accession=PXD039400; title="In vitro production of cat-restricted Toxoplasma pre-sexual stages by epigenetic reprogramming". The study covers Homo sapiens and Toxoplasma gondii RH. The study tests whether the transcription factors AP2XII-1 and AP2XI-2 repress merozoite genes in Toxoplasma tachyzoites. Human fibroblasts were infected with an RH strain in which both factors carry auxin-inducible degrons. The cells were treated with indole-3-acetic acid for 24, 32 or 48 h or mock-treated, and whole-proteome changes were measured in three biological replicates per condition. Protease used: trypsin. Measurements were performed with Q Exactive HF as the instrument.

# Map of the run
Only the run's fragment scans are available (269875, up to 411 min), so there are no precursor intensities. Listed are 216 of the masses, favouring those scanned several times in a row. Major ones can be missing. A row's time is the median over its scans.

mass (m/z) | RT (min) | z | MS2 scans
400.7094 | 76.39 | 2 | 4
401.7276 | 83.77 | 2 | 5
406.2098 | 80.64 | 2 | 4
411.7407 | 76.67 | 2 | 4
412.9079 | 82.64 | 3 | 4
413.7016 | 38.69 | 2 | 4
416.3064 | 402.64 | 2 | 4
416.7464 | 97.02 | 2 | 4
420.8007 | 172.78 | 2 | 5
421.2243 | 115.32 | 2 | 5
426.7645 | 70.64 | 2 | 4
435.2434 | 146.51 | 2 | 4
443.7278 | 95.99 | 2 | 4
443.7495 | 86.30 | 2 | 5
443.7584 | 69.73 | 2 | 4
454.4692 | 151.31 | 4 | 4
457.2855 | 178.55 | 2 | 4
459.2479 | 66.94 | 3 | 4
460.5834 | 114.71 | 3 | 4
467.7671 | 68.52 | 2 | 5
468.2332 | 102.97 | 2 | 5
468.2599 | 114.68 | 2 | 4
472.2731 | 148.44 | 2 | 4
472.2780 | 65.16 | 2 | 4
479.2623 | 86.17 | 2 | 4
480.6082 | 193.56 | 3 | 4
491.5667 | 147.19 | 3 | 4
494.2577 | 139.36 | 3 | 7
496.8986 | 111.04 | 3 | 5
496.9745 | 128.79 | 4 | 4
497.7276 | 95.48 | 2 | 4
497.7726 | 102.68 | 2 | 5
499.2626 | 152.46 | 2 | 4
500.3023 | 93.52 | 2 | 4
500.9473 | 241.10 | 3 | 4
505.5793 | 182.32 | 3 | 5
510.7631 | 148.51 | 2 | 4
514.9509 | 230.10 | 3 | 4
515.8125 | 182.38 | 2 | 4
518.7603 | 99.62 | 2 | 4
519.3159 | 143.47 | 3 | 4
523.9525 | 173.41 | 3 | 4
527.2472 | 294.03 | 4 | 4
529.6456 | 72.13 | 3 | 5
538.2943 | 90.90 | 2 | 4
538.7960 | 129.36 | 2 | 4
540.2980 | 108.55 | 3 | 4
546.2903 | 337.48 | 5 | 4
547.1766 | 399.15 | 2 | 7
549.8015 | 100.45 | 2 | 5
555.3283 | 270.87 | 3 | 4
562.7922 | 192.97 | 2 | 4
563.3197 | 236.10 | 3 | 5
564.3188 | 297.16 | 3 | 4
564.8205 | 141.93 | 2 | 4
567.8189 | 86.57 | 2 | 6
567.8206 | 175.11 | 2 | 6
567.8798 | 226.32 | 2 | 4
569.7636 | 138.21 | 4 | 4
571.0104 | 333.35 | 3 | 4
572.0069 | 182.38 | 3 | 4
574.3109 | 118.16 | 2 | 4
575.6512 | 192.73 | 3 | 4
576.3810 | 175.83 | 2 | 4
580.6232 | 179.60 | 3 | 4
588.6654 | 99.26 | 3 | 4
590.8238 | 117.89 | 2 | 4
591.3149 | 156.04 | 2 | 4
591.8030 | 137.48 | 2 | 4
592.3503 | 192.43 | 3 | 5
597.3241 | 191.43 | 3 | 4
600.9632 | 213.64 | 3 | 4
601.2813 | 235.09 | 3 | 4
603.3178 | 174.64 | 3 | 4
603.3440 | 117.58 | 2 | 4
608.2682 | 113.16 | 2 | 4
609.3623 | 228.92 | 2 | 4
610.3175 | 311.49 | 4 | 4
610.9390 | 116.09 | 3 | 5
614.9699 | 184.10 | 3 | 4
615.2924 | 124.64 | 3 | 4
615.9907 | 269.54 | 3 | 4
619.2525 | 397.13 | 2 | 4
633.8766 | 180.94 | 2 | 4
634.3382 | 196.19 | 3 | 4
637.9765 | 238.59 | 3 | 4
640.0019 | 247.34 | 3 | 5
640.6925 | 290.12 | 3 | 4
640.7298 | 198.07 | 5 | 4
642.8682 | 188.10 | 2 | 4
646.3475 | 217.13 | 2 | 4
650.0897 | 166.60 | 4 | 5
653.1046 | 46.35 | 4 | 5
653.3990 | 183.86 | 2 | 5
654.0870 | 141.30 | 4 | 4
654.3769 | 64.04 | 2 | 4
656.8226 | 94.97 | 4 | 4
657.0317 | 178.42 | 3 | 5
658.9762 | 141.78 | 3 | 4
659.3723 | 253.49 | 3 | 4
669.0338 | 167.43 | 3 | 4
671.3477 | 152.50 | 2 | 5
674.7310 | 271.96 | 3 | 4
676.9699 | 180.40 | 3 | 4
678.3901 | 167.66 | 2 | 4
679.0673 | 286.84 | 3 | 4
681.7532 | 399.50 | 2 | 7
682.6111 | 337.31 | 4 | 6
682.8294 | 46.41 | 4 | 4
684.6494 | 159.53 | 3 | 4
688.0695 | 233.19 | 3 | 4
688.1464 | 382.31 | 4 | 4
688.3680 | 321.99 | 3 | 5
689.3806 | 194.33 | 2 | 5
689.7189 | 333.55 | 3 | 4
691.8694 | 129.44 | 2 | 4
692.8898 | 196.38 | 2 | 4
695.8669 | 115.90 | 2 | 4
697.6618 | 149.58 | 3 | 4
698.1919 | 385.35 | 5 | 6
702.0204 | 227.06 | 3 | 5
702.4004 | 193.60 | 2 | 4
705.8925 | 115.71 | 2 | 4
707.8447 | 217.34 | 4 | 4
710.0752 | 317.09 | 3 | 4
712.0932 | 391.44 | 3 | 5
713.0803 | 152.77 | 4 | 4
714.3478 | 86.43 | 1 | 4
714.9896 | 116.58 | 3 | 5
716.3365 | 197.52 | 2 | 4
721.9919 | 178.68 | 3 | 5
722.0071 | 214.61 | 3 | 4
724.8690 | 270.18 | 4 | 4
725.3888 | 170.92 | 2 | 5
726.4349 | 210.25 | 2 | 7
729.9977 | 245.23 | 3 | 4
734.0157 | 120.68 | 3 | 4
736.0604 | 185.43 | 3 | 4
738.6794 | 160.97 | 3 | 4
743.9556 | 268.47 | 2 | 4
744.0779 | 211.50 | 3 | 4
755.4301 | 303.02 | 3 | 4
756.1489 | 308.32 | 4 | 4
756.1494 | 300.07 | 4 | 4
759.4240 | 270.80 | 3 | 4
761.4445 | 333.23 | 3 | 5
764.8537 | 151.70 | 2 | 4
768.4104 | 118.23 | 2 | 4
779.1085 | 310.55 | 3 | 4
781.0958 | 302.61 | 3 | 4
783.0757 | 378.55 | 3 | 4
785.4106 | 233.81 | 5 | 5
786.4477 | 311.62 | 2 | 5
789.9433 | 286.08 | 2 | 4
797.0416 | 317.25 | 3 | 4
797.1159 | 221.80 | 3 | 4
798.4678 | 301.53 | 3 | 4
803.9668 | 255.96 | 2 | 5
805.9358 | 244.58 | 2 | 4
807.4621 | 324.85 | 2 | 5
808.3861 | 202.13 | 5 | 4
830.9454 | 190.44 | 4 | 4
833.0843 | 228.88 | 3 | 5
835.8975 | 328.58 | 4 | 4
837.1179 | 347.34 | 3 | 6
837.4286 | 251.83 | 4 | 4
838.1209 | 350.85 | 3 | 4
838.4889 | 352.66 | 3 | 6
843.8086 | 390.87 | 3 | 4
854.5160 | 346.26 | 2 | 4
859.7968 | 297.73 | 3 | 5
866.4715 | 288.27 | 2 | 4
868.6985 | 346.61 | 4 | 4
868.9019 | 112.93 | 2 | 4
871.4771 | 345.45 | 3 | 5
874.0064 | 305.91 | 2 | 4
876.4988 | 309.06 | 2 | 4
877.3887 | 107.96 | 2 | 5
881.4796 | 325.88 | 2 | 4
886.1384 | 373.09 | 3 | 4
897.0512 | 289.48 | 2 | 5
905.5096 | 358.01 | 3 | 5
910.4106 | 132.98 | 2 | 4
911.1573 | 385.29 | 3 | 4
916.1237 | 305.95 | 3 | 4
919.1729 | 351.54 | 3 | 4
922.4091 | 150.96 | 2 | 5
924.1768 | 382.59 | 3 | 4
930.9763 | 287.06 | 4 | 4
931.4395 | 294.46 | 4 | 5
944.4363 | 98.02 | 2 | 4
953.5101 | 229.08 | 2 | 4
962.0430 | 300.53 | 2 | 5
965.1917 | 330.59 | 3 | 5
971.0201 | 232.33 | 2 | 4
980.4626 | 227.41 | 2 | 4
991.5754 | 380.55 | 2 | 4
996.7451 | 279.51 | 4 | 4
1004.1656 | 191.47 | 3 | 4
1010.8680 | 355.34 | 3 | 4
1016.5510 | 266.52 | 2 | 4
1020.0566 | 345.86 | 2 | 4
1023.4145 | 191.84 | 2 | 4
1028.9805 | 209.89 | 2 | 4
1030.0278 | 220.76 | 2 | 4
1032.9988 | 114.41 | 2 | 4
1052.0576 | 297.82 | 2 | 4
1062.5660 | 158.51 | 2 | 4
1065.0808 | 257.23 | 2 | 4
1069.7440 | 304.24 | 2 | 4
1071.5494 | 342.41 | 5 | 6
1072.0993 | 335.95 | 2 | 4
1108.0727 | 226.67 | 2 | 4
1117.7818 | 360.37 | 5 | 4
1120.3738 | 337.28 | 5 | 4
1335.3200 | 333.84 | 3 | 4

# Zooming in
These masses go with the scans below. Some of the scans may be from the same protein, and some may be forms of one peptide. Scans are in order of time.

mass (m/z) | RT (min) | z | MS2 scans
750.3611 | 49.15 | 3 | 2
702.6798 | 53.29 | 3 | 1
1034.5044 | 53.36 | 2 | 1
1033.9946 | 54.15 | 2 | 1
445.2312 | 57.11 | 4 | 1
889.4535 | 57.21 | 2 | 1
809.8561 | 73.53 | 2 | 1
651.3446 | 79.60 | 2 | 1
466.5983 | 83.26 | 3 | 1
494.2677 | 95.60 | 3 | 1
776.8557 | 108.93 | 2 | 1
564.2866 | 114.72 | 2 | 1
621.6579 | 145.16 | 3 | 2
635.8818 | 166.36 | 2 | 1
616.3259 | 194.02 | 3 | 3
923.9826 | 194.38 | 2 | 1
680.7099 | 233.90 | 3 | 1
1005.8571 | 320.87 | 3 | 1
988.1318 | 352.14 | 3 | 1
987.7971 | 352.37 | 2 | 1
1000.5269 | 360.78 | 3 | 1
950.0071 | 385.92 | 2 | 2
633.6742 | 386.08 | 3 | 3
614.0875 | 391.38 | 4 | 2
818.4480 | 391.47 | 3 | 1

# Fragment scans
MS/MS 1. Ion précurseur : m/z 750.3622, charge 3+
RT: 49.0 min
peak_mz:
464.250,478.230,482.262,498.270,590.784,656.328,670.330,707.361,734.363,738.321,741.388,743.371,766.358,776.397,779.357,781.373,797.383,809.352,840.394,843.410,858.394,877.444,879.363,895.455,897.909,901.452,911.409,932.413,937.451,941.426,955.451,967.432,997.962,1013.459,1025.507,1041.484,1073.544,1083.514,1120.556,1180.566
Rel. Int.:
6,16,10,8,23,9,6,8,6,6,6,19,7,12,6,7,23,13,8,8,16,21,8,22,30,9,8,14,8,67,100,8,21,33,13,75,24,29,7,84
First choice: SSPPTSVPAGSTPGAPDSTAEHAK (prob. 90%)
From: Uncharacterized protein (BN1205_010170, A0A0F7UVU2, Toxoplasma gondii)
Peak annotations: 743.371 y7, 858.394 y8, 955.451 y9, 478.230 y9++, 1083.514 y11, 1180.566 y12, 590.784 y12++, 797.383 y17++, 656.328 b7, 840.394 y8-H2O, 937.451 y9-H2O, 482.262 int. PPTSV

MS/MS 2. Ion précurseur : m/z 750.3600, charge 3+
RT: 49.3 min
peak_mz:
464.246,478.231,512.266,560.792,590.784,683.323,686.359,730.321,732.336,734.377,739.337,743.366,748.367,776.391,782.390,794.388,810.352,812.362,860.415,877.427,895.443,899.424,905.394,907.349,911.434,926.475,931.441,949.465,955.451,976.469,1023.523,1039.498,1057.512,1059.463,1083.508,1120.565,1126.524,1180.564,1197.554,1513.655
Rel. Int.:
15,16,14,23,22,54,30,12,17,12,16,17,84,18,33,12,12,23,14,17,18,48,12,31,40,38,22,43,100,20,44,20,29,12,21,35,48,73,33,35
Same precursor as scan 1 and at about the same time. Shared peaks include scan 1's y7, y9, y9++, y11, y12 and y12++.
First choice: SSPPTSVPAGSTPGAPDSTAEHAK (prob. 60%)
From: Uncharacterized protein (BN1205_010170, A0A0F7UVU2, Toxoplasma gondii), if the peptide is right
Peak annotations: 743.366 y7, 955.451 y9, 478.231 y9++, 1083.508 y11, 1180.564 y12, 590.784 y12++
Probably co-isolated: DQSSWQNSDASQEVGGHQER [z=3] - 683.323 y6, 782.390 y7, 911.434 y8, 1039.498 y9, 1126.524 y10

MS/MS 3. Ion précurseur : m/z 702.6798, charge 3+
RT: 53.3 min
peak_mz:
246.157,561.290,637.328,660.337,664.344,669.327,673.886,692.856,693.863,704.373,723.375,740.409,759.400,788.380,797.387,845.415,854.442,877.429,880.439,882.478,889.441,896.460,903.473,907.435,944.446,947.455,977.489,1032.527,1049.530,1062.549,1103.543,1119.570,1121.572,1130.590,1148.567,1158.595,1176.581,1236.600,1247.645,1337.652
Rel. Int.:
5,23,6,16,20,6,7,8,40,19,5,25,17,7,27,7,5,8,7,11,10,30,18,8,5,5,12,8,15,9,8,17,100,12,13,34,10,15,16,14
First choice: AQEALGQATDPQHVEQVER (prob. 99%)
From: Uncharacterized protein (BN1205_010170, A0A0F7UVU2, Toxoplasma gondii)
Peak annotations: 660.337 y5, 759.400 y6, 896.460 y7, 1121.572 y9, 561.290 y9++, 1236.600 y10, 1337.652 y11, 669.327 y11++, 797.387 y14++, 889.441 y16++, 788.380 b15++, 845.415 y15-NH3++, 880.439 y16-H2O++
Probably co-isolated: RVVAAAGDAAFEAR [z=2] - 246.157 y2, 664.344 y6, 740.409 b8, 882.478 b10, 907.435 y9, 1148.567 y12, 1158.595 b12, 1247.645 y13

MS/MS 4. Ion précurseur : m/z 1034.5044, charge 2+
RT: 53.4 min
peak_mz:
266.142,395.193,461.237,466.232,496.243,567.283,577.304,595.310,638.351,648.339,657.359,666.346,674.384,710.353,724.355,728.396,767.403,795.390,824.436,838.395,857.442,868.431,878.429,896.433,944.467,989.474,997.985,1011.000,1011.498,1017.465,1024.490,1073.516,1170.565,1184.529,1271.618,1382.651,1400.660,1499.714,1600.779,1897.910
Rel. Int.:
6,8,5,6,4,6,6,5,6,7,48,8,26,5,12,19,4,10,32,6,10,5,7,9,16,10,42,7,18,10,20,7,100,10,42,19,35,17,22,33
First choice: APPAETVETPESEAPVQGEK isolated at M+2 (prob. 85%) / APPAETVETPETDAPVQGEK isolated at M+2 (prob. 5%)
Peak annotations, assuming the first: 461.237 y4, 657.359 y6, 728.396 y7, 857.442 y8, 944.467 y9, 1073.516 y10, 1170.565 y11, 1271.618 y12, 1400.660 y13, 1499.714 y14, 1600.779 y15, 1897.910 y18, 997.985 y19++, 466.232 b5, 567.283 b6, 666.346 b7, 795.390 b8, 896.433 b9, 1382.651 y13-H2O, 989.474 y19-NH3++, 648.339 b7-H2O, 878.429 b9-H2O, 638.351 a7, 1024.490 precursor-H2O++, 395.193 int. PPAE, 496.243 int. PPAET, 595.310 int. PPAETV

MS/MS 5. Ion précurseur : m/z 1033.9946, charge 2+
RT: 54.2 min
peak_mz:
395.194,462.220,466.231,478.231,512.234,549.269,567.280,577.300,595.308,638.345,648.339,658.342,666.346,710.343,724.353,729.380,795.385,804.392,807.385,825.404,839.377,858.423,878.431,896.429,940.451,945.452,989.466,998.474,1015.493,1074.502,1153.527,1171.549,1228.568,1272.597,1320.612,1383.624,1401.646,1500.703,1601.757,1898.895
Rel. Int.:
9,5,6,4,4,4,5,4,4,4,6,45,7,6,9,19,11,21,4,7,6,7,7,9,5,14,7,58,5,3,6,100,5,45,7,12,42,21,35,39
First choice: APPAETVETPESEAPVEGEK (prob. 99%)
From: Uncharacterized protein (BN1205_010170, A0A0F7UVU2, Toxoplasma gondii)
Peak annotations: 462.220 y4, 658.342 y6, 729.380 y7, 858.423 y8, 945.452 y9, 1074.502 y10, 1171.549 y11, 1272.597 y12, 1401.646 y13, 1500.703 y14, 1601.757 y15, 1898.895 y18, 998.474 y19++, 466.231 b5, 567.280 b6, 666.346 b7, 795.385 b8, 896.429 b9, 1383.624 y13-H2O, 989.466 y19-H2O++, 549.269 b6-H2O, 648.339 b7-H2O, 878.431 b9-H2O, 395.194 int. PPAE, 512.234 int. PVEGE, 595.308 int. PPAETV

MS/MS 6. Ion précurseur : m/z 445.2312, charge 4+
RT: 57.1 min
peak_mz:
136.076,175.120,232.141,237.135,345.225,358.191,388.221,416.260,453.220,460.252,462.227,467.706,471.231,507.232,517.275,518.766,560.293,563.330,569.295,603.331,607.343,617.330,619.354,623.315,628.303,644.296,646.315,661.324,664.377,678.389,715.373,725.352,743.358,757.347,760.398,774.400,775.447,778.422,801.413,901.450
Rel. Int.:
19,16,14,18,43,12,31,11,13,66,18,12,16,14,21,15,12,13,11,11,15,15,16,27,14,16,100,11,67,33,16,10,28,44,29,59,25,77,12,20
First choice: VHTGNPHPTLTYDIGR (prob. 99%)
From: CMGC kinase, GSK family TgPK3 (BN1205_081010, B9Q1F6, Toxoplasma gondii)
Peak annotations: 175.120 y1, 232.141 y2, 345.225 y3, 460.252 y4, 623.315 y5, 237.135 b2, 743.358 b7, 471.231 b9++, 725.352 b7-H2O, 462.227 b9-H2O++, 518.766 b10-H2O++, 569.295 b11-H2O++, 136.076 immonium Y

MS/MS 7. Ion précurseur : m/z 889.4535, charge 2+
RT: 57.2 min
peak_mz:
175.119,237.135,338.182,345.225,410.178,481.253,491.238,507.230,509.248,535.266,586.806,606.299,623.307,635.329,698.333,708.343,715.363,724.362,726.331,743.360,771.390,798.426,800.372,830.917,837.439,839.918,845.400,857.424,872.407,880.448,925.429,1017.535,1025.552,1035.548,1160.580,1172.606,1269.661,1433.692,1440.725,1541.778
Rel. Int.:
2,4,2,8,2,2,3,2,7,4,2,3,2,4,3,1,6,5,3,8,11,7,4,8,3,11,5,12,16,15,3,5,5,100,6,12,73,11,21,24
Same neutral mass as scan 6, at another charge and at about the same time. Recurring here: that scan's b2, b7, y1 and y3.
First choice: VHTGNPHPTLTYDIGR (prob. 99%)
From: CMGC kinase, GSK family TgPK3 (BN1205_081010, B9Q1F6, Toxoplasma gondii)
Peak annotations: 175.119 y1, 345.225 y3, 724.362 y6, 1035.548 y9, 1172.606 y10, 586.806 y10++, 1269.661 y11, 635.329 y11++, 1440.725 y13, 1541.778 y14, 771.390 y14++, 839.918 y15++, 237.135 b2, 338.182 b3, 509.248 b5, 606.299 b6, 743.360 b7, 1433.692 b13, 1017.535 y9-H2O, 830.917 y15-H2O++, 491.238 b5-H2O, 726.331 b7-NH3, 708.343 b13-H2O++, 481.253 a5, 715.363 a7, 880.448 precursor-H2O++, 410.178 int. HTGN

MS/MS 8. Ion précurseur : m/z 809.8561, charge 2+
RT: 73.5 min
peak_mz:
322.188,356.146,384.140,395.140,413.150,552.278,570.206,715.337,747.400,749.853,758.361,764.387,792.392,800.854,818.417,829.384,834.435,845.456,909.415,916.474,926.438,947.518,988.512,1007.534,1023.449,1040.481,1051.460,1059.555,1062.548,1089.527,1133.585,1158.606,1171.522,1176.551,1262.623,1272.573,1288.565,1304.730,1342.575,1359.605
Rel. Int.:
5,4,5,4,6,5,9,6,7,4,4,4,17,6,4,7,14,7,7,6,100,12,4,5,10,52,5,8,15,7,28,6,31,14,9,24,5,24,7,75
First choice: QMSTMNPNYTEFR (prob. 99%)
From: CMGC kinase, GSK family TgPK3 (BN1205_081010, B9Q1F6, Toxoplasma gondii)
Peak annotations: 322.188 y2, 552.278 y4, 715.337 y5, 829.384 y6, 926.438 y7, 1040.481 y8, 1171.522 y9, 1272.573 y10, 1359.605 y11, 909.415 y7-NH3, 1023.449 y8-NH3, 1342.575 y11-NH3, 800.854 precursor-H2O++

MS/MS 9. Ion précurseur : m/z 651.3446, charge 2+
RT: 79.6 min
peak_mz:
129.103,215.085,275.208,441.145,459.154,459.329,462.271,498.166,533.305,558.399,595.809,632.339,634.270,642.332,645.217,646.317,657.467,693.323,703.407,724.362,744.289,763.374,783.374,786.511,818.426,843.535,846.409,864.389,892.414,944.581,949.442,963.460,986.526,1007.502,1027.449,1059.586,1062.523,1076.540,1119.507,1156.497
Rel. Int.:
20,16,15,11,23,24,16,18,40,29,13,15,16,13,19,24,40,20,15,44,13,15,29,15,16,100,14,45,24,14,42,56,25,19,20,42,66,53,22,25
First choice: C(+39.99)VDTGEVVAIKK (prob. 70%)
From: CMGC kinase, GSK family TgPK3 (BN1205_081010, B9Q1F6, Toxoplasma gondii), if the peptide is right
Peak annotations: 275.208 y2, 459.329 y4, 558.399 y5, 657.467 y6, 786.511 y7, 843.535 y8, 944.581 y9, 459.154 b4, 645.217 b6, 744.289 b7, 129.103 y1-H2O, 441.145 b4-H2O, 498.166 b5-H2O, 215.085 a2, 642.332 precursor-H2O++

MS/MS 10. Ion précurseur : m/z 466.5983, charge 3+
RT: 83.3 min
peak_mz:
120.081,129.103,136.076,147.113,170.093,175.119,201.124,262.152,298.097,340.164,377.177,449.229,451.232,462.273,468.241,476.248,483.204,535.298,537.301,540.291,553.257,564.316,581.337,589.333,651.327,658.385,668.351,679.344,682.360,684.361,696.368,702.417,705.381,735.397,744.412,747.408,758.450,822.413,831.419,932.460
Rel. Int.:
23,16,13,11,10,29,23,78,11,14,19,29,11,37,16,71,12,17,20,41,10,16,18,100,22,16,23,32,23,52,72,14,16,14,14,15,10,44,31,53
First choice: DIKPQNLLVDSR (prob. 99%)
From: CMGC kinase, GSK family TgPK3 (BN1205_081010, B9Q1F6, Toxoplasma gondii)
Peak annotations: 175.119 y1, 262.152 y2, 377.177 y3, 476.248 y4, 589.333 y5, 702.417 y6, 696.368 b6, 564.316 b5-H2O, 679.344 b6-NH3, 201.124 a2, 340.164 int. PQN

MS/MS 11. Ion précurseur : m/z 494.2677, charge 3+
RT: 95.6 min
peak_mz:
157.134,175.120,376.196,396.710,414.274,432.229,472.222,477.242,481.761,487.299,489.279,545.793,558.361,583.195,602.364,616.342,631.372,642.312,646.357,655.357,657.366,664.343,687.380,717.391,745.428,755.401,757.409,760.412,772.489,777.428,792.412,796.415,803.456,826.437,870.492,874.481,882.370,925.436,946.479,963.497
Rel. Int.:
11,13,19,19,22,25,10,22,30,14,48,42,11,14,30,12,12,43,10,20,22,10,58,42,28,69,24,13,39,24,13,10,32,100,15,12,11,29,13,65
First choice: ALGYLHALGIC(+57.02)HR (prob. 90%)
From: CMGC kinase, GSK family TgPK3 (BN1205_081010, B9Q1F6, Toxoplasma gondii)
Peak annotations: 175.120 y1, 642.312 y5, 755.401 y6, 826.437 y7, 963.497 y8, 655.357 b6, 946.479 y8-NH3, 157.134 a2
Probably co-isolated: TC(+57.02)KDVYDLLNSR [z=3] - 376.196 y3, 489.279 y4, 602.364 y5, 717.391 y6, 882.370 b7

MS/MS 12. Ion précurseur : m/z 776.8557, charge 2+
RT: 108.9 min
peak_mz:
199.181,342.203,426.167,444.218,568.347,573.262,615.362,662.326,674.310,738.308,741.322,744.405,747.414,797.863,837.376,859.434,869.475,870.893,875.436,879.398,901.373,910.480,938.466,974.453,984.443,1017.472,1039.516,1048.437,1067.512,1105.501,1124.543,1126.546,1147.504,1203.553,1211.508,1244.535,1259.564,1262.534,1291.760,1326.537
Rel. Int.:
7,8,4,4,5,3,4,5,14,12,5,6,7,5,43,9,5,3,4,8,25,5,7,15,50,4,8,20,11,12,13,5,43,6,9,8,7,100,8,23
First choice: LIDYFYTEM(+15.99)GER (prob. 90%)
From: CMGC kinase, GSK family TgPK3 (BN1205_081010, B9Q1F6, Toxoplasma gondii)
Peak annotations: 738.308 y6, 901.373 y7, 1048.437 y8, 1211.508 y9, 1326.537 y10, 342.203 b3, 444.218 y4-CH4SO, 573.262 y5-CH4SO, 674.310 y6-CH4SO, 837.376 y7-CH4SO, 984.443 y8-CH4SO, 1147.504 y9-CH4SO, 1262.534 y10-CH4SO, 199.181 a2
Probably co-isolated: YRVENLYEGPMDDEAAQGIR [z=3] - 615.362 y6, 662.326 b5, 744.405 y7, 859.434 y8, 974.453 y9, 1067.512 b8, 1105.501 y10, 1124.543 b9, 1259.564 y12

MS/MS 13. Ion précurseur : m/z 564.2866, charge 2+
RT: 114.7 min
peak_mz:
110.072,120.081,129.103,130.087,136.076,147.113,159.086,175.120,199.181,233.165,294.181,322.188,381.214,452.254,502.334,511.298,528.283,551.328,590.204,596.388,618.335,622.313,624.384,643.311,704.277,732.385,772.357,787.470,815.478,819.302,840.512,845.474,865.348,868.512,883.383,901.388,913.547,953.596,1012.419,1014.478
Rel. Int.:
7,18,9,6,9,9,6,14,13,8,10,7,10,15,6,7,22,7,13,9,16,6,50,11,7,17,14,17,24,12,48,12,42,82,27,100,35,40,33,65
First choice: ILEEDFSFK (prob. 99%)
From: dCMP deaminase (BN1205_058580, V4ZSF6, Toxoplasma gondii)
Peak annotations: 147.113 y1, 294.181 y2, 381.214 y3, 528.283 y4, 643.311 y5, 772.357 y6, 1014.478 y8, 129.103 y1-H2O, 130.087 y1-NH3, 883.383 y7-H2O, 199.181 a2, 120.081 immonium F

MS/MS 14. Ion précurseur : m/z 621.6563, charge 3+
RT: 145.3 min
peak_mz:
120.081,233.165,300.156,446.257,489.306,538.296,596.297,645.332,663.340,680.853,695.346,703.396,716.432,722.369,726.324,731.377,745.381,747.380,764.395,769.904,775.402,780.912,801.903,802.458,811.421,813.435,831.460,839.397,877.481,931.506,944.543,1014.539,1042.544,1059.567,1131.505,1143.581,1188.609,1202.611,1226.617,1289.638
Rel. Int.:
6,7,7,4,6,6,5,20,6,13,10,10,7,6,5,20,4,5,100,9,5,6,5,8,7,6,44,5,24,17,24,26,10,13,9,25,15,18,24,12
First choice: FLNVVM(+15.99)EHIPETVYR (prob. 99%)
From: CMGC kinase, GSK family TgPK3 (BN1205_081010, B9Q1F6, Toxoplasma gondii)
Peak annotations: 538.296 y4, 764.395 y6, 877.481 y7, 1014.539 y8, 1143.581 y9, 695.346 y11++, 801.903 y13++, 1226.617 y10-CH4SO, 769.904 y13-CH4SO++, 233.165 a2, 120.081 immonium F

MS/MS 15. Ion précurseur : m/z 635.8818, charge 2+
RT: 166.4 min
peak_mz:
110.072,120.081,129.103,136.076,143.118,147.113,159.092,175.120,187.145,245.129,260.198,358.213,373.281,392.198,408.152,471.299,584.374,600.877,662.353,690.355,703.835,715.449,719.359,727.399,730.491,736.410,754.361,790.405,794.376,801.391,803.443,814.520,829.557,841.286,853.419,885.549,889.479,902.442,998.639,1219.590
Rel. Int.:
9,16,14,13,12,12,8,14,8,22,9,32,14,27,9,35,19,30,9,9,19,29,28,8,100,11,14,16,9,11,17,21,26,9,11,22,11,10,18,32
First choice: ANQQVPFILIK (prob. 99%)
From: CMGC kinase, GSK family TgPK3 (BN1205_081010, B9Q1F6, Toxoplasma gondii)
Peak annotations: 147.113 y1, 260.198 y2, 373.281 y3, 730.491 y6, 829.557 y7, 129.103 y1-H2O, 358.213 int. PFI, 471.299 int. PFIL, 120.081 immonium F

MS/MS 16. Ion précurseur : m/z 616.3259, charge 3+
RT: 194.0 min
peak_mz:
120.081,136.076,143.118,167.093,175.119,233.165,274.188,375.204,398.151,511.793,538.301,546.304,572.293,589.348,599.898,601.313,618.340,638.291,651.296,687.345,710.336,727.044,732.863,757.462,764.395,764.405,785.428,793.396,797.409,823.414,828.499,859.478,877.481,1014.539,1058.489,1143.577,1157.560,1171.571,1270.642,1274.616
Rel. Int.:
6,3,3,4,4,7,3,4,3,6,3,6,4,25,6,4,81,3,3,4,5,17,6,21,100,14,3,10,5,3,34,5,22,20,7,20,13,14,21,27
Compared with scan 14, the neutral mass is about 15.99 Da lighter. The peaks in common include that scan's y4, y6, y7, y8 and y9. Shifted by that mass, divided by the ion's charge: that scan's y11++ to 687.345.
First choice: FLNVVMEHIPETVYR (prob. 99%)
From: CMGC kinase, GSK family TgPK3 (BN1205_081010, B9Q1F6, Toxoplasma gondii)
Peak annotations: 175.119 y1, 538.301 y4, 764.395 y6, 877.481 y7, 1014.539 y8, 1143.577 y9, 572.293 y9++, 1274.616 y10, 687.345 y11++, 375.204 b3, 859.478 y7-H2O, 233.165 a2, 398.151 int. MEH, 120.081 immonium F, 136.076 immonium Y

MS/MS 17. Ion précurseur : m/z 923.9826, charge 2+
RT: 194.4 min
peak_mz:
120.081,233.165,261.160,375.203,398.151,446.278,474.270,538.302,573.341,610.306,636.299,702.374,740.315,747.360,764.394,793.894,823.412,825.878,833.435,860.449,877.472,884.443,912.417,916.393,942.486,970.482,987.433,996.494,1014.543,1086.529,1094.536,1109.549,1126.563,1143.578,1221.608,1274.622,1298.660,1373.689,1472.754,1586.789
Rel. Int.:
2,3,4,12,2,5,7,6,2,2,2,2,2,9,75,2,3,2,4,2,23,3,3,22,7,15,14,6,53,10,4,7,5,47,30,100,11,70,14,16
Same neutral mass as scan 16, in a different charge state and at about the same time. Shared peaks include that scan's b3, y4, y6, y7, y8, y9 and y10.
First choice: FLNVVMEHIPETVYR (prob. 99%)
From: CMGC kinase, GSK family TgPK3 (BN1205_081010, B9Q1F6, Toxoplasma gondii)
Peak annotations: 538.302 y4, 764.394 y6, 877.472 y7, 1014.543 y8, 1143.578 y9, 1274.622 y10, 1373.689 y11, 1472.754 y12, 1586.789 y13, 793.894 y13++, 261.160 b2, 375.203 b3, 474.270 b4, 573.341 b5, 970.482 b8, 747.360 y6-NH3, 860.449 y7-NH3, 1126.563 y9-NH3, 233.165 a2, 446.278 a4, 942.486 a8, 398.151 int. MEH, 120.081 immonium F

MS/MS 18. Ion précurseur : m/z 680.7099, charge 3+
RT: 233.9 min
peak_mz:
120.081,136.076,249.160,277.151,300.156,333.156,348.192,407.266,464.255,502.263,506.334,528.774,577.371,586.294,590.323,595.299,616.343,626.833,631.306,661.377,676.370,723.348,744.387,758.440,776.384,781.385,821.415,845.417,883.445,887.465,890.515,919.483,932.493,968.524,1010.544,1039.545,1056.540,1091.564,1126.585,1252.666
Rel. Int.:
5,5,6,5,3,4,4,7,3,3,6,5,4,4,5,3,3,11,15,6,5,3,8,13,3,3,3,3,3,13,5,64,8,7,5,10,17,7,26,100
First choice: IYAIDIVPVHPQVFIC(+57.02)R (prob. 90%)
From: tRNA pseudouridine(55) synthase (BN1205_046620, B9QFU1, Toxoplasma gondii)
Peak annotations: 595.299 y4, 919.483 y7, 1056.540 y8, 528.774 y8++, 1252.666 y10, 626.833 y10++, 676.370 y11++, 277.151 b2, 348.192 b3, 249.160 a2, 300.156 int. AID, 120.081 immonium F, 136.076 immonium Y

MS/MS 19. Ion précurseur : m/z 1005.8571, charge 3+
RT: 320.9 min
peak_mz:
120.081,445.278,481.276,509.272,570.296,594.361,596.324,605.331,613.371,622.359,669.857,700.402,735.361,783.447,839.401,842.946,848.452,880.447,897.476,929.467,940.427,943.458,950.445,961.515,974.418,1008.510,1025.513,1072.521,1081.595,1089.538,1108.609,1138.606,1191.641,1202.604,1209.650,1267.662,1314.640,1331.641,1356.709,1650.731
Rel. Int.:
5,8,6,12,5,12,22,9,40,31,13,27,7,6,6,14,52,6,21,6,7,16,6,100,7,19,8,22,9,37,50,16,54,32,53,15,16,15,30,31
First choice: LPSGGPLPELFTFSQLELQNM(+15.99)SPAAQVK (prob. 80%) / PLSGGPLPELFTFSQLELQNM(+15.99)SPAAQVK (prob. 10%)
From: CMGC kinase, GSK family TgPK3 (BN1205_081010, B9Q1F6, Toxoplasma gondii), if the peptide is right
Peak annotations, assuming the first: 445.278 y4, 613.371 y6, 700.402 y7, 1089.538 y10, 1202.604 y11, 1331.641 y12, 509.272 b6, 622.359 b7, 848.452 b9, 1108.609 b11, 1209.650 b12, 1356.709 b13, 897.476 y9-CH4SO, 943.458 y9-H2O, 1072.521 y10-NH3, 1267.662 y12-CH4SO, 1314.640 y12-NH3, 1191.641 b12-H2O, 481.276 a6, 594.361 a7, 120.081 immonium F

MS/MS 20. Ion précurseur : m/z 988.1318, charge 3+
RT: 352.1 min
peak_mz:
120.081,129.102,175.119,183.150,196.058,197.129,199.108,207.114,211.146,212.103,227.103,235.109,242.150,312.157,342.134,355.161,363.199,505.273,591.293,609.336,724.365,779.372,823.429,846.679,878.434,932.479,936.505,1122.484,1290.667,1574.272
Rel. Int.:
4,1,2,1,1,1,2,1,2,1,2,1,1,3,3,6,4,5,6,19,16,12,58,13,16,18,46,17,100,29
First choice: ASSGSQSPDASFLSFSDPEQIVDFVTSR isolated at M+1 (prob. 90%)
From: dCMP deaminase (BN1205_058580, V4ZSF6, Toxoplasma gondii)
Peak annotations: 175.119 y1, 363.199 y3, 609.336 y5, 724.365 y6, 823.429 y7, 936.505 y8, 1290.667 y11, 1122.484 b12, 199.108 int. PE-CO, 207.114 int. SF-CO, 227.103 int. PE, 235.109 int. SF, 242.150 int. QI, 355.161 int. PEQ, 120.081 immonium F

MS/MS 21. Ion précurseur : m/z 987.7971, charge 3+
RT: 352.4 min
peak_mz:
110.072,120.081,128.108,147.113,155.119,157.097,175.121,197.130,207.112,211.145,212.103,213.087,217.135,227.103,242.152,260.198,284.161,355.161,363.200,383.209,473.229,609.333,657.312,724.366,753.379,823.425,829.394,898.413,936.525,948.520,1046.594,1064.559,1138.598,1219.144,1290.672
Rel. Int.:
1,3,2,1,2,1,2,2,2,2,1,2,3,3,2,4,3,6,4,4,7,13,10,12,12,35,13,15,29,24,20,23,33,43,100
First choice: ASSGSQSPDASFLSFSDPEQIVDFVTSR (prob. 90%)
From: dCMP deaminase (BN1205_058580, V4ZSF6, Toxoplasma gondii)
Peak annotations: 175.121 y1, 363.200 y3, 609.333 y5, 724.366 y6, 823.425 y7, 936.525 y8, 1064.559 y9, 1290.672 y11, 213.087 int. PD, 227.103 int. PE, 242.152 int. QI, 355.161 int. PEQ, 120.081 immonium F

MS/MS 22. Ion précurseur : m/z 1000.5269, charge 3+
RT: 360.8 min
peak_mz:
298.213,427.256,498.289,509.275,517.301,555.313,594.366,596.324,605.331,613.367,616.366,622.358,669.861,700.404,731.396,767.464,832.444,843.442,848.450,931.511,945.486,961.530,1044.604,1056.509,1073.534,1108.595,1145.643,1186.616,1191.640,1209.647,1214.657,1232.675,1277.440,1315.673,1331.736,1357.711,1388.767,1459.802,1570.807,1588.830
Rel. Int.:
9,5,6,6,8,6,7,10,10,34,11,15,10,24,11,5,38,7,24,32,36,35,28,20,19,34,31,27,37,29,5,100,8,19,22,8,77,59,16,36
First choice: LPSGGPLPELFTFSQLELQNMSPAAQVK (prob. 90%)
From: CMGC kinase, GSK family TgPK3 (BN1205_081010, B9Q1F6, Toxoplasma gondii)
Peak annotations: 613.367 y6, 700.404 y7, 945.486 y9, 1073.534 y10, 1186.616 y11, 1315.673 y12, 509.275 b6, 622.358 b7, 848.450 b9, 961.530 b10, 1108.595 b11, 1209.647 b12, 1056.509 y10-NH3, 1191.640 b12-H2O
Probably co-isolated: AILLEAGVSTLVTDVEQLK [z=2] - 298.213 b3, 517.301 y4, 616.366 y5, 731.396 y6, 767.464 b8, 832.444 y7, 931.511 y8, 1145.643 y10, 1232.675 y11, 1331.736 y12, 1388.767 y13, 1459.802 y14

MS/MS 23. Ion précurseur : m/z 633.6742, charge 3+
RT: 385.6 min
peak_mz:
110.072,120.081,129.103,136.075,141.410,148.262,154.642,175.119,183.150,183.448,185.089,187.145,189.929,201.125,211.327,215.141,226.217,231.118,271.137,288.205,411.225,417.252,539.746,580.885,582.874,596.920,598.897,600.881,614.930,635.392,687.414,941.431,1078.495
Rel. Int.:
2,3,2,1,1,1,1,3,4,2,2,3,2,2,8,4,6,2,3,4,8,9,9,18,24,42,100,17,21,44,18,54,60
First choice: LLPLEALAHDFFDELR (prob. 90%)
From: CMGC kinase, GSK family TgPK3 (BN1205_081010, B9Q1F6, Toxoplasma gondii)
Peak annotations: 175.119 y1, 288.205 y2, 417.252 y3, 941.431 y7, 1078.495 y8, 539.746 y8++, 411.225 int. PLEA, 110.072 immonium H, 120.081 immonium F

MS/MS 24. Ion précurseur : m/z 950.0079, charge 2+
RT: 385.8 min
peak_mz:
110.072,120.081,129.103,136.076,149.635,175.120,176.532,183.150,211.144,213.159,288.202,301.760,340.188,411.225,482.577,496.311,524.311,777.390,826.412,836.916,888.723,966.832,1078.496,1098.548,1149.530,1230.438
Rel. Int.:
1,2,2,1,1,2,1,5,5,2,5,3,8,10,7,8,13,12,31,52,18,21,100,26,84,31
The same neutral mass as scan 23, in a different charge state and at about the same time. Recurring here: scan 23's y1, y2 and y8.
First choice: LLPLEALAHDFFDELR (prob. 90%)
From: CMGC kinase, GSK family TgPK3 (BN1205_081010, B9Q1F6, Toxoplasma gondii)
Peak annotations: 175.120 y1, 288.202 y2, 826.412 y6, 1078.496 y8, 1149.530 y9, 836.916 y14++, 183.150 int. LP-CO, 211.144 int. LP, 340.188 int. PLE, 411.225 int. PLEA, 524.311 int. PLEAL, 110.072 immonium H, 120.081 immonium F

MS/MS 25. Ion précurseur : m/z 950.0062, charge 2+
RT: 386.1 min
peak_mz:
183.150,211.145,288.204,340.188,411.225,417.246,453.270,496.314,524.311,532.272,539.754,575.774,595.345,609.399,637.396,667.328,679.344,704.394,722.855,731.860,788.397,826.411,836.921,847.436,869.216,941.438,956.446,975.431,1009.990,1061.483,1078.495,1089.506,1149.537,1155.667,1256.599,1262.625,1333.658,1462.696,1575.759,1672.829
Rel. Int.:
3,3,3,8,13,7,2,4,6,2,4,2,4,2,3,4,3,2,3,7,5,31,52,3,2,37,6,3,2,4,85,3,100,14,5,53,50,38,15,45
Same neutral mass as scan 23, in a different charge state. The peaks in common include scan 23's y2, y3, y7, y8 and y8++.
First choice: LLPLEALAHDFFDELR (prob. 99%)
From: CMGC kinase, GSK family TgPK3 (BN1205_081010, B9Q1F6, Toxoplasma gondii)
Peak annotations: 288.204 y2, 417.246 y3, 532.272 y4, 679.344 y5, 826.411 y6, 941.438 y7, 1078.495 y8, 539.754 y8++, 1149.537 y9, 1262.625 y10, 1333.658 y11, 667.328 y11++, 1462.696 y12, 731.860 y12++, 788.397 y13++, 1672.829 y14, 836.921 y14++, 637.396 b6, 1061.483 y8-NH3, 722.855 y12-H2O++, 609.399 a6, 183.150 int. LP-CO, 211.145 int. LP, 340.188 int. PLE, 411.225 int. PLEA, 453.270 int. LPLE, 524.311 int. PLEAL, 595.345 int. PLEALA

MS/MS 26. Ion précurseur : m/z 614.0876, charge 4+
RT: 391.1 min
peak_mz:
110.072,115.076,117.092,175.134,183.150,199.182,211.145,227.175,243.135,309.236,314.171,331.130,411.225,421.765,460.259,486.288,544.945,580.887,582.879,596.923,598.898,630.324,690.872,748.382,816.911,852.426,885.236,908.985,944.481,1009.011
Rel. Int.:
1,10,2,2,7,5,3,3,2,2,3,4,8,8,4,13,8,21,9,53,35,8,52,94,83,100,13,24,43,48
Against scan 25, this peptide measures about 554.32 Da heavier. Moved by the same mass, divided by the ion's charge: that scan's y8++ to 816.911 (y13++ here), y11++ to 944.481 (y16++ here), y12++ to 1009.011 (y17++ here).
First choice: LLPLEALAHDFFDELRLPSTR (prob. 99%)
From: CMGC kinase, GSK family TgPK3 (BN1205_081010, B9Q1F6, Toxoplasma gondii)
Peak annotations: 460.259 y4, 421.765 y7++, 486.288 y8++, 690.872 y11++, 748.382 y12++, 816.911 y13++, 544.945 y13+++, 852.426 y14++, 908.985 y15++, 944.481 y16++, 1009.011 y17++, 227.175 b2, 199.182 a2, 183.150 int. LP-CO, 211.145 int. LP, 243.135 int. LE, 314.171 int. LEA, 411.225 int. PLEA, 110.072 immonium H

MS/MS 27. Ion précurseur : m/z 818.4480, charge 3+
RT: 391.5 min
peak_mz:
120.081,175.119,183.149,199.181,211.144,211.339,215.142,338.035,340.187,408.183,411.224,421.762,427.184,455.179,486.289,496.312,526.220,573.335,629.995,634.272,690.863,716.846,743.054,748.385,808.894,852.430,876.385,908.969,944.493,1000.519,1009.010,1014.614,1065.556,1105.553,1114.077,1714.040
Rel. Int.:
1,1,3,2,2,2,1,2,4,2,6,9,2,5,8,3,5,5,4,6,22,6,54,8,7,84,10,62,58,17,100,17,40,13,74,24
Same neutral mass as scan 26, at another charge and at about the same time. The peaks in common include scan 26's y7++, y8++, y11++, y12++, y14++, y15++, y16++ and y17++.
First choice: LLPLEALAHDFFDELRLPSTR (prob. 99%)
From: CMGC kinase, GSK family TgPK3 (BN1205_081010, B9Q1F6, Toxoplasma gondii)
Peak annotations: 175.119 y1, 573.335 y5, 421.762 y7++, 486.289 y8++, 690.863 y11++, 748.385 y12++, 852.430 y14++, 908.969 y15++, 944.493 y16++, 1009.010 y17++, 1065.556 y18++, 1114.077 y19++, 743.054 y19+++, 1105.553 y19-NH3++, 199.181 a2, 183.149 int. LP-CO, 211.144 int. LP, 340.187 int. PLE, 411.224 int. PLEA, 120.081 immonium F

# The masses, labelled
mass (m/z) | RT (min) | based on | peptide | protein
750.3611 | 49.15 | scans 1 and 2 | SSPPTSVPAGSTPGAPDSTAEHAK | Uncharacterized protein (A0A0F7UVU2)
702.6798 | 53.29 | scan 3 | AQEALGQATDPQHVEQVER | Uncharacterized protein (A0A0F7UVU2)
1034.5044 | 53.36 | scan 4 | APPAETVETPESEAPVQGEK isolated at M+2 | -
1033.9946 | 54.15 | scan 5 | APPAETVETPESEAPVEGEK | Uncharacterized protein (A0A0F7UVU2)
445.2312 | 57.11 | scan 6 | VHTGNPHPTLTYDIGR | CMGC kinase, GSK family TgPK3 (B9Q1F6)
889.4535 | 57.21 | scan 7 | VHTGNPHPTLTYDIGR | CMGC kinase, GSK family TgPK3 (B9Q1F6)
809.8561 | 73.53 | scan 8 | QMSTMNPNYTEFR | CMGC kinase, GSK family TgPK3 (B9Q1F6)
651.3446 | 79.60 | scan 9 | C(+39.99)VDTGEVVAIKK (uncertain) | CMGC kinase, GSK family TgPK3 (B9Q1F6), if the peptide is right
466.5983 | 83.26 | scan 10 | DIKPQNLLVDSR | CMGC kinase, GSK family TgPK3 (B9Q1F6)
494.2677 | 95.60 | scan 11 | ALGYLHALGIC(+57.02)HR | CMGC kinase, GSK family TgPK3 (B9Q1F6)
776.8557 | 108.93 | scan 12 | LIDYFYTEM(+15.99)GER | CMGC kinase, GSK family TgPK3 (B9Q1F6)
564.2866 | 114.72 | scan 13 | ILEEDFSFK | dCMP deaminase (V4ZSF6)
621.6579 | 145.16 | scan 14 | FLNVVM(+15.99)EHIPETVYR | CMGC kinase, GSK family TgPK3 (B9Q1F6)
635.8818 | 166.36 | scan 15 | ANQQVPFILIK | CMGC kinase, GSK family TgPK3 (B9Q1F6)
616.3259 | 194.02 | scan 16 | FLNVVMEHIPETVYR | CMGC kinase, GSK family TgPK3 (B9Q1F6)
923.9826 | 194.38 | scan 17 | FLNVVMEHIPETVYR | CMGC kinase, GSK family TgPK3 (B9Q1F6)
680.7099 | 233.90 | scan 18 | IYAIDIVPVHPQVFIC(+57.02)R | tRNA pseudouridine(55) synthase (B9QFU1)
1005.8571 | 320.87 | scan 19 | LPSGGPLPELFTFSQLELQNM(+15.99)SPAAQVK (uncertain) | CMGC kinase, GSK family TgPK3 (B9Q1F6), if the peptide is right
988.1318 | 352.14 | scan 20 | ASSGSQSPDASFLSFSDPEQIVDFVTSR isolated at M+1 | dCMP deaminase (V4ZSF6)
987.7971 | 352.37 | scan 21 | ASSGSQSPDASFLSFSDPEQIVDFVTSR | dCMP deaminase (V4ZSF6)
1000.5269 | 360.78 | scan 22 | LPSGGPLPELFTFSQLELQNMSPAAQVK | CMGC kinase, GSK family TgPK3 (B9Q1F6)
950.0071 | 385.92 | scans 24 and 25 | LLPLEALAHDFFDELR | CMGC kinase, GSK family TgPK3 (B9Q1F6)
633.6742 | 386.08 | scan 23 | LLPLEALAHDFFDELR | CMGC kinase, GSK family TgPK3 (B9Q1F6)
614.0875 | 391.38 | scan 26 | LLPLEALAHDFFDELRLPSTR | CMGC kinase, GSK family TgPK3 (B9Q1F6)
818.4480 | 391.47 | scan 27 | LLPLEALAHDFFDELRLPSTR | CMGC kinase, GSK family TgPK3 (B9Q1F6)

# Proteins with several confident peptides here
- Scans 1, 3 and 5: 3 peptides of Uncharacterized protein (BN1205_010170, A0A0F7UVU2, Toxoplasma gondii). These scans cover residues 256-279, 346-364 and 612-631 of its 1518 residues. Scan 2 may belong here too.
- Scans 6, 7, 8, 10, 11, 12, 14, 15, 16, 17, 22, 23, 24, 25, 26 and 27: 10 peptides of CMGC kinase, GSK family TgPK3 (BN1205_081010, B9Q1F6, Toxoplasma gondii). These scans cover residues 36-51, 103-114, 122-136, 144-154, 163-187, 275-287 and 333-381 of its 394 residues. Scans 9 and 19 may belong here too.
- Scans 13, 20 and 21: 2 peptides of dCMP deaminase (BN1205_058580, V4ZSF6, Toxoplasma gondii). These scans cover residues 20-28 and 210-237 of its 514 residues.